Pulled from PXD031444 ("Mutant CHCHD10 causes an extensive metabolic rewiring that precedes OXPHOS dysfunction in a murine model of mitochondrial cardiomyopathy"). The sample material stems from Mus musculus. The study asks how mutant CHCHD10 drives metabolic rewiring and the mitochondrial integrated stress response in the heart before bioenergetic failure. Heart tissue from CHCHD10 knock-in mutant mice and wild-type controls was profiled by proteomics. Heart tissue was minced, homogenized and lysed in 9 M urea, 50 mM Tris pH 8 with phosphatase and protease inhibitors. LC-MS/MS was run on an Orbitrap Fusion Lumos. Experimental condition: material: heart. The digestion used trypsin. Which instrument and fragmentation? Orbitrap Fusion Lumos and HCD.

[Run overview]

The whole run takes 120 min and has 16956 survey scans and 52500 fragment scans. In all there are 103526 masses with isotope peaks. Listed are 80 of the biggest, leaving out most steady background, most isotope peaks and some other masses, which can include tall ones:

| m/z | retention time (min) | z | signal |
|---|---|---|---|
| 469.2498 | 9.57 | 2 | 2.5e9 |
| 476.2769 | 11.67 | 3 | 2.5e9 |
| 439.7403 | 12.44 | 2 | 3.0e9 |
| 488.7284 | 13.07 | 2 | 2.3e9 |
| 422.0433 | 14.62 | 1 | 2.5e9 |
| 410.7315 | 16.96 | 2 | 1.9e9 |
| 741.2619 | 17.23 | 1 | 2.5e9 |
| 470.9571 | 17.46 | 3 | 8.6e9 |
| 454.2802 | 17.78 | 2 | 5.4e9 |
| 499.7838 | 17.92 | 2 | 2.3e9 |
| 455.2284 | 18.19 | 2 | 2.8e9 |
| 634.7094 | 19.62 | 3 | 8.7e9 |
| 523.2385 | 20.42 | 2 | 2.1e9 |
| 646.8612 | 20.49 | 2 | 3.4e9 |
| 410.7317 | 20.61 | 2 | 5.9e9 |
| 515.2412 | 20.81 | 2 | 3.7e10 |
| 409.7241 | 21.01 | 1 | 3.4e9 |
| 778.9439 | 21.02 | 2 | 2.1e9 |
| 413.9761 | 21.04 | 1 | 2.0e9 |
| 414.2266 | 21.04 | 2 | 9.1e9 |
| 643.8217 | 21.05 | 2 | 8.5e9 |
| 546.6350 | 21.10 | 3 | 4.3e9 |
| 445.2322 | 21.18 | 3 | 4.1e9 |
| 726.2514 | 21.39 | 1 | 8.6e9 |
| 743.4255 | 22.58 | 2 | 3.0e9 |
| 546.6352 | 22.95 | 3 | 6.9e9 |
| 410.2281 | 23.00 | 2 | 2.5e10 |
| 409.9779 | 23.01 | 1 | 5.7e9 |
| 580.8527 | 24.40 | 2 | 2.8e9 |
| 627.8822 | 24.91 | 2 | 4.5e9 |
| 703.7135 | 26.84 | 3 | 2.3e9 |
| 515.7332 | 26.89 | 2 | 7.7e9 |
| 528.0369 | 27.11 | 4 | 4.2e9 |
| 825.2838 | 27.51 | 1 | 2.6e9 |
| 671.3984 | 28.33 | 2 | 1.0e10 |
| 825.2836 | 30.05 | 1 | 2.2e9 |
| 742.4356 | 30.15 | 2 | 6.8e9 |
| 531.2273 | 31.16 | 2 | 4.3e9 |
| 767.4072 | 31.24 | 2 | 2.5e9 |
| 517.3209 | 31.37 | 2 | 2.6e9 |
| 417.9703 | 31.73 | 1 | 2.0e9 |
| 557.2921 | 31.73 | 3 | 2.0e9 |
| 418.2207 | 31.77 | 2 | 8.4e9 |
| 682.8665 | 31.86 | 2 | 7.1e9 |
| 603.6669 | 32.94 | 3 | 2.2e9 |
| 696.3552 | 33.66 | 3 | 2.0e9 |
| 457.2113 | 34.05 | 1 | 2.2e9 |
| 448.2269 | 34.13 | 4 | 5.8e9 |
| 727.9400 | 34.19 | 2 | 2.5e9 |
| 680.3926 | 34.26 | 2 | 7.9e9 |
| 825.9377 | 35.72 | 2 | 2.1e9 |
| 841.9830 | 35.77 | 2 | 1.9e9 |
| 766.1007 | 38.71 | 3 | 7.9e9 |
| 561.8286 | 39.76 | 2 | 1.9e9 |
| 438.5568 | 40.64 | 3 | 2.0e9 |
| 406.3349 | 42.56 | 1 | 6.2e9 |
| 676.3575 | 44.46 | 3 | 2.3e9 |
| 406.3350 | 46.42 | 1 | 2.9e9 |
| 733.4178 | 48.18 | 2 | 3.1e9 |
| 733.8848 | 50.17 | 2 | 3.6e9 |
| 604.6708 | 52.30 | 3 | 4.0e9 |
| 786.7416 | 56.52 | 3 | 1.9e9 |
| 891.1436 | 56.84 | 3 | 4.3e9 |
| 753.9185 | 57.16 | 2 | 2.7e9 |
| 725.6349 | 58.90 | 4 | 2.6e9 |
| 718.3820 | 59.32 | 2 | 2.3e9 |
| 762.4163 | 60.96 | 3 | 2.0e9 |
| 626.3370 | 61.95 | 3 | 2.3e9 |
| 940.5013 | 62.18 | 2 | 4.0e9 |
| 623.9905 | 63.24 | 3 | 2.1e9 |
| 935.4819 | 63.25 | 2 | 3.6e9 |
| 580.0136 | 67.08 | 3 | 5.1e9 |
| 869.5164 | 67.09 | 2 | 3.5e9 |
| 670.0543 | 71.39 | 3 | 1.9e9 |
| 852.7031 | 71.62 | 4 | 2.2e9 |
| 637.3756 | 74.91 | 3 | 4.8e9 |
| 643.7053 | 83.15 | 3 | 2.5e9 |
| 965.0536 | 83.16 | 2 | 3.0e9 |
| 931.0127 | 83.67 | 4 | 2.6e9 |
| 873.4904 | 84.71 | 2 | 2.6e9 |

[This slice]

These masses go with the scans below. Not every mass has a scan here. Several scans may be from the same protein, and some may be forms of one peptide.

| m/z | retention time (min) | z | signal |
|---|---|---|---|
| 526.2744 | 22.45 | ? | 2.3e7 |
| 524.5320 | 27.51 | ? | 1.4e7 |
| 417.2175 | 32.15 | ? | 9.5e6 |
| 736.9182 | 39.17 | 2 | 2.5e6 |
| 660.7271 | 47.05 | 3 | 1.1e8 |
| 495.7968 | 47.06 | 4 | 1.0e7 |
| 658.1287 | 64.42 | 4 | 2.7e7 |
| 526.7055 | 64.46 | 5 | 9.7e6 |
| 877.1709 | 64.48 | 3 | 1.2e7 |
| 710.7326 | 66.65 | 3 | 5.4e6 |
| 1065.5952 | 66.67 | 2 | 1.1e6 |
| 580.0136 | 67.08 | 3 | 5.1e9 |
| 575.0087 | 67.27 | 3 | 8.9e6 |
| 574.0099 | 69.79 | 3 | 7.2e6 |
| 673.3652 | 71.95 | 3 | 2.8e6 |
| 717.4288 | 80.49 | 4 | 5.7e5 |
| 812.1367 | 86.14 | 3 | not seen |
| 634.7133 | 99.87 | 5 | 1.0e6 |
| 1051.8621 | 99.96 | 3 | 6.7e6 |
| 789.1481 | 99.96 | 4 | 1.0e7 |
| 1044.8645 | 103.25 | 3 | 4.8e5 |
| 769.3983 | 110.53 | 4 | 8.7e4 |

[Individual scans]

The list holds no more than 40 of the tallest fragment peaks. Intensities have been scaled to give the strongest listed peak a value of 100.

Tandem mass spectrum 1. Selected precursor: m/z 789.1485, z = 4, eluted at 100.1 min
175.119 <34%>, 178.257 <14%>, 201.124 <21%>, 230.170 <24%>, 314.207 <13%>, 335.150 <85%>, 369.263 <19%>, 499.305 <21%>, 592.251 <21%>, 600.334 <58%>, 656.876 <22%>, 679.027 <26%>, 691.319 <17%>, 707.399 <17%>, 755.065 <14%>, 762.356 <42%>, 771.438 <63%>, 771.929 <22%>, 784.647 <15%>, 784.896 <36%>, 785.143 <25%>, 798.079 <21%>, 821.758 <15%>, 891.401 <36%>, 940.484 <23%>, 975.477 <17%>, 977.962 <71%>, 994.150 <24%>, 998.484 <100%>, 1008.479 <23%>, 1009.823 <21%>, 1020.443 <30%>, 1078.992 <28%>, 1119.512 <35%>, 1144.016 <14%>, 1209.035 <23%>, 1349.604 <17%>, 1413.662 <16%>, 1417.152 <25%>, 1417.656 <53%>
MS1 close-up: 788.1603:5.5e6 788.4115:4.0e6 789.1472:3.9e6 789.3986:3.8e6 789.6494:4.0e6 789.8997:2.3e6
Rank 1: (+304.21)-K(+304.21)MESDLTQLQTEVEEAVQEC(+57.02)R + a sodium ion in place of a proton (+21.982 Da) (site open) - 90%
From: Myosin-6 (Myh6, Q02566)
Explained peaks: y1 175.119, y2 335.150, b1++ 369.263, b3++ 499.305, y4 592.251, b5++ 600.334, b6++ 656.876, y5 691.319, b7++ 707.399, y6 762.356, precursor-H2O++++ 784.647, precursor-NH3++++ 784.896, precursor-NH3++++ M+1 785.143, y7 891.401, y16++ 977.962, y8 1020.443, y18++ 1078.992, y9 1119.512, y20++ 1209.035

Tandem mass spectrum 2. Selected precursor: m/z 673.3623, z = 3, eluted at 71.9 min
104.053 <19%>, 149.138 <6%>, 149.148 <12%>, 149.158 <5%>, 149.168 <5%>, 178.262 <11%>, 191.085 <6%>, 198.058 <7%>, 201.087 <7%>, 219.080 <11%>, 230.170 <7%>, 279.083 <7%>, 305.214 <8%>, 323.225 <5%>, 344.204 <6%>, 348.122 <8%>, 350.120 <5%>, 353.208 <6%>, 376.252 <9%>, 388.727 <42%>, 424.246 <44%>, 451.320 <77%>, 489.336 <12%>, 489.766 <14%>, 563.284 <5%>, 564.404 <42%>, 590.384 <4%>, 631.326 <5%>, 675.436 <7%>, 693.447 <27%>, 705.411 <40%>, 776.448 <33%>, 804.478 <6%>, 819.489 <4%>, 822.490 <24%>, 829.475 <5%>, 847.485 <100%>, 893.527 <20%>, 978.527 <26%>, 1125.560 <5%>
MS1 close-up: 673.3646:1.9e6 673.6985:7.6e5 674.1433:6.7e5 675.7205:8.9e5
Rank 1: (+304.21)-AITDAAMM(+15.99)AEELK(+304.21) - 90%
From: Myosin-6 (Myh6, Q02566) (or a close relative)
Explained peaks: imm(M) 104.053, internal M(+15.99)A-CO 191.085, internal AE 201.087, internal M(+15.99)A 219.080, internal MM(+15.99) 279.083, intact tag 305.214, internal M(+15.99)AE 348.122, internal AMM(+15.99) 350.120, b1 376.252, y1 451.320, b2 489.336, y2 564.404, b3 590.384, y3-H2O 675.436, y3 693.447, b4 705.411, b5 776.448, y4-H2O 804.478, a6 819.489, y4 822.490, b6-H2O 829.475, b6 847.485, y5 893.527, b7 978.527, b8 1125.560

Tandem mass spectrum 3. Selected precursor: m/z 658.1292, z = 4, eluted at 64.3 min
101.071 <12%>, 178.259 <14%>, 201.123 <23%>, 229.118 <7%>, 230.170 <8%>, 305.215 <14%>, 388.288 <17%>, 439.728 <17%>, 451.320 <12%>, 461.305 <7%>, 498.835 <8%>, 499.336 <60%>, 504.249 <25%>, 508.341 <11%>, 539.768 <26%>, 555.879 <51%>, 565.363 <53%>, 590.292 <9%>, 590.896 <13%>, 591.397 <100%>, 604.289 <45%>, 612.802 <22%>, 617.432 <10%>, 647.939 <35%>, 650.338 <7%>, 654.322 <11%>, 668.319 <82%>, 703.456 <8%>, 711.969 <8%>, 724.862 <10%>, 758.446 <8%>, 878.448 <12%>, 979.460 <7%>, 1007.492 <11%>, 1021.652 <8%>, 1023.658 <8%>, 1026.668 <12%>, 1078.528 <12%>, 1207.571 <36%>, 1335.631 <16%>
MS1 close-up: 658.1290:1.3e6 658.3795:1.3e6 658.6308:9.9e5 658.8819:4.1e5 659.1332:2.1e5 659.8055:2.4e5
Rank 1: DLQHRLDEAEQLALK(+304.21)GGK(+304.21) - 50%; or DLQHRLDEAEQIALK(+304.21)GGK(+304.21) - 50%
From: Myosin-6 (Myh6, Q02566) (or a close relative)
Explained peaks for the leading candidate: imm(Q) 101.071, a2 201.123, b2 229.118, intact tag 305.215, b7++ 439.728, y1 451.320, y4++ 499.336, b8++ 504.249, y2 508.341, b9++ 539.768, y5++ 555.879, y3 565.363, y6++ 591.397, b10++ 604.289, internal ALK(+304.21) 617.432, y7++ 647.939, b5 650.338, b11++ 668.319, y8-NH3++ 703.456, y8++ 711.969, b12++ 724.862, y15+++ 758.446, b7 878.448, b8 1007.492, b9 1078.528, b10 1207.571, b11 1335.631

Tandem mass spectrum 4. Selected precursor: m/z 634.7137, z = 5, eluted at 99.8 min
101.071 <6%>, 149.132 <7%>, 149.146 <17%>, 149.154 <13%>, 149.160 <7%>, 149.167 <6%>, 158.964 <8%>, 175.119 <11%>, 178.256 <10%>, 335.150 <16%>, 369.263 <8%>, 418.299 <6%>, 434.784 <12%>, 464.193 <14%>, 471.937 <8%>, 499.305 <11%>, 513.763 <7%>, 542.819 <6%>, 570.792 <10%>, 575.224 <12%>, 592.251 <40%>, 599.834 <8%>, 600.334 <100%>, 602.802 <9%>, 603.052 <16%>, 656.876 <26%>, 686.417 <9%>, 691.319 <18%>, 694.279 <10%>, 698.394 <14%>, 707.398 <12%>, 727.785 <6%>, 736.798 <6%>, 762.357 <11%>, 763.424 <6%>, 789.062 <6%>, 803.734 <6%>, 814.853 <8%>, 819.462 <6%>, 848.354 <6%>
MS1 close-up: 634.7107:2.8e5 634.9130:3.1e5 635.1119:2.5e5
Compared with scan 1, this peptide measures about 15.97 Da heavier. Recurring here: that scan's b5++, b6++, b7++, y1, y2, y4, y5 and y6.
Rank 1: (+304.21)-K(+304.21)MESDLTQLQTEVEEAVQEC(+57.02)R, carrying a calcium ion in place of two protons (+37.947 Da) at an undetermined site - 90%
From: Myosin-6 (Myh6, Q02566)
Explained peaks: imm(Q) 101.071, y1 175.119, y2 335.150, b1++ 369.263, b2++ 434.784, y3 464.193, b3++ 499.305, b4++ 542.819, y4-NH3 575.224, y4 592.251, b5++ 600.334, b6++ 656.876, y5 691.319, y11++ 694.279, b7-H2O++ 698.394, b7++ 707.398, y6 762.357, y13++ 814.853, b9-NH3++ 819.462

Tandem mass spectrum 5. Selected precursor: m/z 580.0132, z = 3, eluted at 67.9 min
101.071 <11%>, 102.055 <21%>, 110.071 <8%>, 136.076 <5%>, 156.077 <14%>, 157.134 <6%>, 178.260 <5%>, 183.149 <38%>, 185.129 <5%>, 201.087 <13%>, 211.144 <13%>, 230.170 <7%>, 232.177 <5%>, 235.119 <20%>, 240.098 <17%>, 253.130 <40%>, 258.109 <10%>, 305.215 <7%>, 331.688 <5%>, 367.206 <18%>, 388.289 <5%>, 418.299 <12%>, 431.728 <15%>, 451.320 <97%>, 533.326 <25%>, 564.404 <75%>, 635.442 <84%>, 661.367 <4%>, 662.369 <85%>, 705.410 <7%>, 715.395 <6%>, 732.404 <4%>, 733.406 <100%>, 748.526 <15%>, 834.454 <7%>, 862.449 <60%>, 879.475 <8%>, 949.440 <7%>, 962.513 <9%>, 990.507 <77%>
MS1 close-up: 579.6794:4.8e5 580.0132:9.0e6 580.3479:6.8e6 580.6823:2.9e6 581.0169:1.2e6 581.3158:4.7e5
Rank 1: (+304.21)-LDEAEQLALK(+304.21) - 50%; or (+304.21)-LDEAEQIALK(+304.21) - 50%
From: Myosin-6 (Myh6, Q02566) (or a close relative)
Explained peaks for the leading candidate: imm(Q) 101.071, imm(E) 102.055, internal LA-CO 157.134, internal LA 185.129, internal EA 201.087, internal EQ-H2O 240.098, internal EQ 258.109, intact tag 305.215, b1 418.299, y1 451.320, b2 533.326, y2 564.404, y3 635.442, b3 662.369, a4 705.410, b4-H2O 715.395, b4 733.406, y4 748.526, a5 834.454, b5 862.449, a6 962.513, b6 990.507

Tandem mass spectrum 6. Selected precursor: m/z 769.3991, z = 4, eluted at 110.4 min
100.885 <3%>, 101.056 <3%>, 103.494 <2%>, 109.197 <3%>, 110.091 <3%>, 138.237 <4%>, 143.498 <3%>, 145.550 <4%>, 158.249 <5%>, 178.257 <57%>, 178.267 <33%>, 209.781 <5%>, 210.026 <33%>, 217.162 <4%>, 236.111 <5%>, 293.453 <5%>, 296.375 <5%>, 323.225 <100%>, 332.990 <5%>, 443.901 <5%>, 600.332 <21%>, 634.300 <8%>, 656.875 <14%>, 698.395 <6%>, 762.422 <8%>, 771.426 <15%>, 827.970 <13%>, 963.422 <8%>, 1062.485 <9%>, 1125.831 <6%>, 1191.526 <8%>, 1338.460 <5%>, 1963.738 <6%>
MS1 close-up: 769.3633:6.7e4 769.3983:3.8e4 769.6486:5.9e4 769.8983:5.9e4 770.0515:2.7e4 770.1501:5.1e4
Rank 1: (+304.21)-K(+304.21)MESDLTQLQTEVEEAVQECR - 90%
From: Myosin-6 (Myh6, Q02566)
Explained peaks: b5++ 600.332, y5 634.300, b6++ 656.875, b7-H2O++ 698.395, b8-H2O++ 762.422, b8++ 771.426, b9++ 827.970, y8 963.422, y9 1062.485, y10 1191.526

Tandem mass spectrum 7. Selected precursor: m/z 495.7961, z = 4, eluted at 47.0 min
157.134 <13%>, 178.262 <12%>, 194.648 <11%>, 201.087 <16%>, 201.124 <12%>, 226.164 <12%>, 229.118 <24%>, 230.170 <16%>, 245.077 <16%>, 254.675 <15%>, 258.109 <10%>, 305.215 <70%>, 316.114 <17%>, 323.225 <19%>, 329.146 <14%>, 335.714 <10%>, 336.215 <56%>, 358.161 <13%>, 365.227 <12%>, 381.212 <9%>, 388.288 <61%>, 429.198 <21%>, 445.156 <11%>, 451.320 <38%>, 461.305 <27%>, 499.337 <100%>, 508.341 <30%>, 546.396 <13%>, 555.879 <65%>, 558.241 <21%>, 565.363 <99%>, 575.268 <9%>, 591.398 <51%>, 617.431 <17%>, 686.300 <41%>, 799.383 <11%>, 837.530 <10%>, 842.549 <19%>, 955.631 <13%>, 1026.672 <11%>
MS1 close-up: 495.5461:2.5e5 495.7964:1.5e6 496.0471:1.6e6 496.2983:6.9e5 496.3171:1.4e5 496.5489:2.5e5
Rank 1: LDEAEQLALK(+304.21)GGK(+304.21) - 50%; or LDEAEQIALK(+304.21)GGK(+304.21) - 50%
From: Myosin-6 (Myh6, Q02566) (or a close relative)
Explained peaks for the leading candidate: internal EA 201.087, a2 201.124, y1++ 226.164, b2 229.118, internal DE 245.077, y2++ 254.675, internal EQ 258.109, intact tag 305.215, internal DEA 316.114, internal AEQ 329.146, b3 358.161, b4 429.198, internal DEAE 445.156, y1 451.320, y4++ 499.337, y2 508.341, internal LK(+304.21) 546.396, y5++ 555.879, b5 558.241, y3 565.363, y6++ 591.398, internal ALK(+304.21) 617.431, b6 686.300, b7 799.383

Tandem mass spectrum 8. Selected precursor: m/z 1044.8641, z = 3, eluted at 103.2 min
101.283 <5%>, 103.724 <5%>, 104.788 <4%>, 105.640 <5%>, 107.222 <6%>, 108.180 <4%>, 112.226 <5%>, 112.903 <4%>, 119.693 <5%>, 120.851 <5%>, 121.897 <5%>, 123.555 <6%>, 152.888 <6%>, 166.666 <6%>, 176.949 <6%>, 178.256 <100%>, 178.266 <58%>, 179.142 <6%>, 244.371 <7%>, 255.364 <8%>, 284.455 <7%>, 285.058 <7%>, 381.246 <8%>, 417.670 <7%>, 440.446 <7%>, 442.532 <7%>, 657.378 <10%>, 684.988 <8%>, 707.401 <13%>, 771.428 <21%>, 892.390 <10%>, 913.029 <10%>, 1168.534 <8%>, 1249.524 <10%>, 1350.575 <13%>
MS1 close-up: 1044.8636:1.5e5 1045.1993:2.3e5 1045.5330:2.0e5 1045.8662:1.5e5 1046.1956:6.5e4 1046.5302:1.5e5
Rank 1: (+304.21)-K(+304.21)MESDLTQLQTEVEEAVQ(+0.98)EC(+57.02)R - 80%
From: Myosin-6 (Myh6, Q02566), if the peptide is right
Explained peaks: b7++ 707.401, b8++ 771.428, y7 892.390, y10 1249.524, y11 1350.575

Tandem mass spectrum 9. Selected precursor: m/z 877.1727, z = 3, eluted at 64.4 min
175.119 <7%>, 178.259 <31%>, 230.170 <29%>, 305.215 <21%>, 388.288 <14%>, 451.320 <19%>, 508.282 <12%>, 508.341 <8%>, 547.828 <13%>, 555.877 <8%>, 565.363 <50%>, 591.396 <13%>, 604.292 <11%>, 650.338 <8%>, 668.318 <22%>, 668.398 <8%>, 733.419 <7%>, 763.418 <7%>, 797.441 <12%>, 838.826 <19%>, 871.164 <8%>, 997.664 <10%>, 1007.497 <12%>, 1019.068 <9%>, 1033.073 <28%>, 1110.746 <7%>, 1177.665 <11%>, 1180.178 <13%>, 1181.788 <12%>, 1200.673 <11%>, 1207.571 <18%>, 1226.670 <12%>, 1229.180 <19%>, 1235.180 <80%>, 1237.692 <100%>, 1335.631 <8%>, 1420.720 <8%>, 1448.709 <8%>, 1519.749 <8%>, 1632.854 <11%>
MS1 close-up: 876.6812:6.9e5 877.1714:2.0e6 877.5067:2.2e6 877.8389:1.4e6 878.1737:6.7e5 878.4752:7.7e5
Rank 1: DLQHRLDEAEQLALK(+304.21)GGK(+304.21) - 50%; or DLQHRLDEAEQIALK(+304.21)GGK(+304.21) - 50%
From: Myosin-6 (Myh6, Q02566) (or a close relative)
Explained peaks for the leading candidate: intact tag 305.215, y1 451.320, y2 508.341, y5++ 555.877, y3 565.363, y6++ 591.396, b10++ 604.292, b5 650.338, b11++ 668.318, b6 763.418, y17+++ 838.826, precursor-H2O+++ 871.164, y4 997.664, b8 1007.497, b15++ 1033.073, y5 1110.746, y6 1181.788, b10 1207.571, b11 1335.631, a12 1420.720, b12 1448.709, b13 1519.749

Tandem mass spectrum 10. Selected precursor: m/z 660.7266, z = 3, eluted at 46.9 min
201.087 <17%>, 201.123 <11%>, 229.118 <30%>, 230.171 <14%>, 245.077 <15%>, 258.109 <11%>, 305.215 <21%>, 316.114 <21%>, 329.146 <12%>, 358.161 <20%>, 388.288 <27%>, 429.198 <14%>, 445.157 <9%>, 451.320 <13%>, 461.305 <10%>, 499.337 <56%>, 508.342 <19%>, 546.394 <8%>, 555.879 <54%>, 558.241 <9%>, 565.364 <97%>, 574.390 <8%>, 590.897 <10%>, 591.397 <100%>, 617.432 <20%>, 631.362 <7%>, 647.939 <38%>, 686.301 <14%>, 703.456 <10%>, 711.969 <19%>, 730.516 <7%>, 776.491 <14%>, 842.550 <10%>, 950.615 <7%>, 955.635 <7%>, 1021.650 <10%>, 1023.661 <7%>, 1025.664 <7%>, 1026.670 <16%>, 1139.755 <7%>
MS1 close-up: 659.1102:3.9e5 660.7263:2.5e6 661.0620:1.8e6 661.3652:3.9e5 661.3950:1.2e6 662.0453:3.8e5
Rank 1: LDEAEQLALK(+304.21)GGK(+304.21) - 50%; or LDEAEQIALK(+304.21)GGK(+304.21) - 50%
From: Myosin-6 (Myh6, Q02566) (or a close relative)
Explained peaks for the leading candidate: internal EA 201.087, a2 201.123, b2 229.118, internal DE 245.077, internal EQ 258.109, intact tag 305.215, internal DEA 316.114, internal AEQ 329.146, b3 358.161, b4 429.198, internal DEAE 445.157, y1 451.320, y4++ 499.337, y2 508.342, internal LK(+304.21) 546.394, y5++ 555.879, b5 558.241, y3 565.364, y6++ 591.397, internal ALK(+304.21) 617.432, y7++ 647.939, b6 686.301, y8-NH3++ 703.456, y8++ 711.969, internal LALK(+304.21) 730.516, y9++ 776.491

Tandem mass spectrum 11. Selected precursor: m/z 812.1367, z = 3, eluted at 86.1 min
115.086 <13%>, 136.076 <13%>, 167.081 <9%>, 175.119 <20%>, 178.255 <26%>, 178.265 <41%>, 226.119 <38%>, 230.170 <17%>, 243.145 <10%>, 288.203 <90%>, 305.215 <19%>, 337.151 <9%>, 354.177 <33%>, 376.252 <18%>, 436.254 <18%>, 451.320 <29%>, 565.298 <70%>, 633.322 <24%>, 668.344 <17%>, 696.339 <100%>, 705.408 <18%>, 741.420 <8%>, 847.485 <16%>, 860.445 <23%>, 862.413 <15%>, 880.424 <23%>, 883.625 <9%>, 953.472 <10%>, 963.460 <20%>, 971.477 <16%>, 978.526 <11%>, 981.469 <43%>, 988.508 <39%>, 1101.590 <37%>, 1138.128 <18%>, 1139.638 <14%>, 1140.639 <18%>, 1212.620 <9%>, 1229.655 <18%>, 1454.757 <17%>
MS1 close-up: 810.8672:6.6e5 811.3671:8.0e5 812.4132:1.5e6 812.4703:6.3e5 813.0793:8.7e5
Compared with scan 2, this peptide measures about 416.32 Da heavier. Shared peaks include scan 2's b1, b4, b6, b7 and y1.
Rank 1: (+304.21)-AITDAAMMAEELK(+304.21)K(+304.21) - 90%
From: Myosin-6 (Myh6, Q02566) (or a close relative)
Explained peaks: intact tag 305.215, b1 376.252, y1 451.320, b4 705.408, b6 847.485, y2 883.625, b7 978.526
Looks chimeric with: (+304.21)-MEMPSTPQQLQNLTEDIR/3 at m/z 812.41, with y1 175.119, y2 288.203, b2 565.298, y5 633.322, b3 696.339, y7 860.445, b5 880.424, b6 981.469, y8 988.508, y9 1101.590, y10 1229.655, y12 1454.757

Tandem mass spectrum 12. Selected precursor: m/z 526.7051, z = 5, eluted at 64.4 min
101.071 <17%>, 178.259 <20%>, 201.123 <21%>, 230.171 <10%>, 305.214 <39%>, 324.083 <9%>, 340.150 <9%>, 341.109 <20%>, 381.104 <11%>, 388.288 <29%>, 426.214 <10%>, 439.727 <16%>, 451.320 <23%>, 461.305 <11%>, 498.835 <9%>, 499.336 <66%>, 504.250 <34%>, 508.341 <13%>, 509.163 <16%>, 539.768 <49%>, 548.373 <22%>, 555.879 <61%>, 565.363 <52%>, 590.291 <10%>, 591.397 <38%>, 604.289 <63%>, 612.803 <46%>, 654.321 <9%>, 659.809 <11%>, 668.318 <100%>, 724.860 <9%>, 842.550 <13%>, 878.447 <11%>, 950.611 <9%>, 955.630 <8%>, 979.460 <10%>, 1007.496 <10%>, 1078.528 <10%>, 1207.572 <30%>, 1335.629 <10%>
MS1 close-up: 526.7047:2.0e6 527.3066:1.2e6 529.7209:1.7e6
Rank 1: DLQHRLDEAEQLALK(+304.21)GGK(+304.21) - 50%; or DLQHRLDEAEQIALK(+304.21)GGK(+304.21) - 50%
From: Myosin-6 (Myh6, Q02566) (or a close relative)
Explained peaks for the leading candidate: imm(Q) 101.071, a2 201.123, intact tag 305.214, b3-NH3 340.150, b7++ 439.727, y1 451.320, y4++ 499.336, b8++ 504.250, y2 508.341, b9++ 539.768, y5++ 555.879, y3 565.363, y6++ 591.397, b10++ 604.289, b11-NH3++ 659.809, b11++ 668.318, b12++ 724.860, b7 878.447, b8 1007.496, b9 1078.528, b10 1207.572, b11 1335.629

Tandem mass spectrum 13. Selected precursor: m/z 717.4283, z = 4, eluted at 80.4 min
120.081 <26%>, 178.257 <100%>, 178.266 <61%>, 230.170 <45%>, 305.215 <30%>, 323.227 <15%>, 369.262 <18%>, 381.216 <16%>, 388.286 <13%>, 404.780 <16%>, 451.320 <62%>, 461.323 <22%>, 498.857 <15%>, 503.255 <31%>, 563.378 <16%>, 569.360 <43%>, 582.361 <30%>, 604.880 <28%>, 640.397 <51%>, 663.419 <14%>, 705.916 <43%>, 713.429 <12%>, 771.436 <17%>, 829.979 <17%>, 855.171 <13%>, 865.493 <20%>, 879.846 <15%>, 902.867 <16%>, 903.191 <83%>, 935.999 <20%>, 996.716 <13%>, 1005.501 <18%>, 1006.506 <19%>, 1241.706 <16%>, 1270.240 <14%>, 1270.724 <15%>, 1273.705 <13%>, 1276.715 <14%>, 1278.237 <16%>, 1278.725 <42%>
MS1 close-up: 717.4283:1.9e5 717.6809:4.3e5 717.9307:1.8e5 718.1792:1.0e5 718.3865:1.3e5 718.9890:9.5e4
Rank 1: (+304.21)-K(+304.21)AITDAAMMAEELK(+304.21)K(+304.21) - 99%
From: Myosin-6 (Myh6, Q02566) (or a close relative)
Explained peaks: intact tag 305.215, b1++ 369.262, b2++ 404.780, y1 451.320, b3++ 461.323, y3++ 498.857, y4++ 563.378, b5++ 569.360, b6++ 604.880, b7++ 640.397, y6++ 663.419, b8++ 705.916, b9++ 771.436, y9++ 829.979, y10++ 865.493, b12++ 935.999, y3 996.716

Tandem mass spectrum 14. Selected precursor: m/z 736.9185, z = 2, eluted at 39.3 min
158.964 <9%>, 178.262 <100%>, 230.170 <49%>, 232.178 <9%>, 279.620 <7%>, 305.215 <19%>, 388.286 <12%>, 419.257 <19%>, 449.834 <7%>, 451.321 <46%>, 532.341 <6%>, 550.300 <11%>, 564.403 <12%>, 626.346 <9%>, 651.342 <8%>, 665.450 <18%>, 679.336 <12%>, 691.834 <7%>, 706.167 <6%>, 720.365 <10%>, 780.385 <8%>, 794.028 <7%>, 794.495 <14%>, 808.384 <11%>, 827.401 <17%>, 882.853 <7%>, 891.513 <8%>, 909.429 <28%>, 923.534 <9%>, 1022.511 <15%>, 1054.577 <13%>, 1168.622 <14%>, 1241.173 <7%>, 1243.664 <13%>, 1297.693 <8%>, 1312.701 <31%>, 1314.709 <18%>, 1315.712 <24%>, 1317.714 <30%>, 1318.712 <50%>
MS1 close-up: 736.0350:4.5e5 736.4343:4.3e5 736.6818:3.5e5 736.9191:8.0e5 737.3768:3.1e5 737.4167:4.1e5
Rank 1: (+304.21)-NMEQ(+0.98)TIK(+304.21) - 99%
From: Myosin-6 (Myh6, Q02566) (or a close relative)
Explained peaks: intact tag 305.215, b1 419.257, y1 451.321, b2 550.300, y2 564.403, a3 651.342, y3 665.450, b3 679.336, a4 780.385, y4 794.495, b4 808.384, b5 909.429, y5 923.534, b6 1022.511, y6 1054.577

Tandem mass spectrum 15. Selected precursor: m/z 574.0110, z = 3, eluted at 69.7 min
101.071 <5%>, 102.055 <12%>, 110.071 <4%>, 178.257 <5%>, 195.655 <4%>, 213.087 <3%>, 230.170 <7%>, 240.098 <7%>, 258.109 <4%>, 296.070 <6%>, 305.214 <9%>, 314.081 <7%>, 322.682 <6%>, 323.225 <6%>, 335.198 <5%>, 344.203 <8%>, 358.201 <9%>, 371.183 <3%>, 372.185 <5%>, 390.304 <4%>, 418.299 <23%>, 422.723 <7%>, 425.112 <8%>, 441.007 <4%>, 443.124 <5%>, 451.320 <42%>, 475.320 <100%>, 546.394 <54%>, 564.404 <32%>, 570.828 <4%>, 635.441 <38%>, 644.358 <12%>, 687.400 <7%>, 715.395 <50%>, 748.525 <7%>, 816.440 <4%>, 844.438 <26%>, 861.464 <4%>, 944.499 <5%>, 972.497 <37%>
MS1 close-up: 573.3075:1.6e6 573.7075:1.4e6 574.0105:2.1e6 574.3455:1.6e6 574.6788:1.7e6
Rank 1: (+304.21)-LD(-18.01)EAEQLALK(+304.21) - 35%; or (+304.21)-LD(-18.01)EAEQIALK(+304.21) - 35%; or (+304.21)-LDE(-18.01)AEQLALK(+304.21) - 20%
From: Myosin-6 (Myh6, Q02566) (or a close relative)
Explained peaks for the leading candidate: imm(Q) 101.071, imm(E) 102.055, internal EQ-H2O 240.098, internal EQ 258.109, intact tag 305.214, a1 390.304, b1 418.299, y1 451.320, y2-H2O 546.394, y2 564.404, y3 635.441, b3 644.358, a4 687.400, b4 715.395, y4 748.525, a5 816.440, b5 844.438, a6 944.499, b6 972.497

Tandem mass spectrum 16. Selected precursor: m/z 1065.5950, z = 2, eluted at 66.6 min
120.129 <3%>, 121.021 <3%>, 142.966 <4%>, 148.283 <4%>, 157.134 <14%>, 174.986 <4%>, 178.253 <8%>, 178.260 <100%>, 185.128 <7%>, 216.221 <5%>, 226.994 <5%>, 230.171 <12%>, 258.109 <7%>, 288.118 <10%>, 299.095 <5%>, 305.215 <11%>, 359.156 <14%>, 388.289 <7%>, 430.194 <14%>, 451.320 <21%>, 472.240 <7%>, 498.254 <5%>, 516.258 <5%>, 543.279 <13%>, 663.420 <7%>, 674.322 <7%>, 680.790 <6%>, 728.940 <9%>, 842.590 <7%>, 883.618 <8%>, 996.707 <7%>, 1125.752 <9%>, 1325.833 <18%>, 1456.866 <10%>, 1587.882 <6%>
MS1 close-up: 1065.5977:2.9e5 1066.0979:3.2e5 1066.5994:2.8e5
Relative to scan 11, the neutral mass is about 304.21 Da lighter. Recurring here: that scan's y1 and y2. Shifted by that mass: that scan's b6 to 543.279, b7 to 674.322.
Rank 1: AITDAAMMAEELK(+304.21)K(+304.21) - 99%
From: Myosin-6 (Myh6, Q02566) (or a close relative)
Explained peaks: a2 157.134, b2 185.128, internal DAA 258.109, internal TDA 288.118, intact tag 305.215, internal TDAA 359.156, y1 451.320, b5 472.240, b6 543.279, b7 674.322, y7++ 728.940, y2 883.618, y3 996.707, y4 1125.752, y6 1325.833, y7 1456.866

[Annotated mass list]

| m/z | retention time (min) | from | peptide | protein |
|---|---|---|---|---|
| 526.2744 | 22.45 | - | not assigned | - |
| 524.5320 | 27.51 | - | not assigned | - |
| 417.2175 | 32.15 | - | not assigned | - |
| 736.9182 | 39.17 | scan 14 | (+304.21)-NMEQ(+0.98)TIK(+304.21) | Myh6 (or a close relative) |
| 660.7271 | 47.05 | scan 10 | LDEAEQLALK(+304.21)GGK(+304.21) (I or L uncertain) | Myh6 (or a close relative) |
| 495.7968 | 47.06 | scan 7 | LDEAEQLALK(+304.21)GGK(+304.21) (I or L uncertain) | Myh6 (or a close relative) |
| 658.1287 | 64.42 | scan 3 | DLQHRLDEAEQLALK(+304.21)GGK(+304.21) (I or L uncertain) | Myh6 (or a close relative) |
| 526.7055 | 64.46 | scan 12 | DLQHRLDEAEQLALK(+304.21)GGK(+304.21) (I or L uncertain) | Myh6 (or a close relative) |
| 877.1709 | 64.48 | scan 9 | DLQHRLDEAEQLALK(+304.21)GGK(+304.21) (I or L uncertain) | Myh6 (or a close relative) |
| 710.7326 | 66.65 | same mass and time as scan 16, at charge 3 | AITDAAMMAEELK(+304.21)K(+304.21) | Myh6 (or a close relative) |
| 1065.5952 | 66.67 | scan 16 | AITDAAMMAEELK(+304.21)K(+304.21) | Myh6 (or a close relative) |
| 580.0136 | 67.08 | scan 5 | (+304.21)-LDEAEQLALK(+304.21) (I or L uncertain) | Myh6 (or a close relative) |
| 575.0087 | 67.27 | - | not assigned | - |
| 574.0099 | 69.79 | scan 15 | (+304.21)-LD(-18.01)EAEQLALK(+304.21) (site uncertain) | Myh6 (or a close relative) |
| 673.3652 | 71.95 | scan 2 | (+304.21)-AITDAAMM(+15.99)AEELK(+304.21) | Myh6 (or a close relative) |
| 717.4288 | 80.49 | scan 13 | (+304.21)-K(+304.21)AITDAAMMAEELK(+304.21)K(+304.21) | Myh6 (or a close relative) |
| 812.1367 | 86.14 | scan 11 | (+304.21)-AITDAAMMAEELK(+304.21)K(+304.21) | Myh6 (or a close relative) |
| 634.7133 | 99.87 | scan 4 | (+304.21)-K(+304.21)MESDLTQLQTEVEEAVQEC(+57.02)R with a calcium ion in place of two protons (+37.947 Da); the site is not settled | Myh6 |
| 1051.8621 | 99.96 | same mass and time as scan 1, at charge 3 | (+304.21)-K(+304.21)MESDLTQLQTEVEEAVQEC(+57.02)R and a sodium ion in place of a proton (+21.982 Da), position not fixed by the fragments | Myh6 |
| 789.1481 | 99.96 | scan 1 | (+304.21)-K(+304.21)MESDLTQLQTEVEEAVQEC(+57.02)R and a sodium ion in place of a proton (+21.982 Da), position not fixed by the fragments | Myh6 |
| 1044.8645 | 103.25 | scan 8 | (+304.21)-K(+304.21)MESDLTQLQTEVEEAVQ(+0.98)EC(+57.02)R (uncertain) | Myh6, if the peptide is right |
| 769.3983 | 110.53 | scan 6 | (+304.21)-K(+304.21)MESDLTQLQTEVEEAVQECR | Myh6 |

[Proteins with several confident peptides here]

- Scans 1, 2, 3, 4, 5, 6, 7, 9, 10, 11, 12, 13, 14, 15 and 16: 8 peptides of Myosin-6 (Myh6, Q02566). These scans cover residues 1731-1751, 1759-1773 and 1787-1811 of its 1938 residues. 7 of the peptides could also come from a close relative. Scan 8 may belong here too.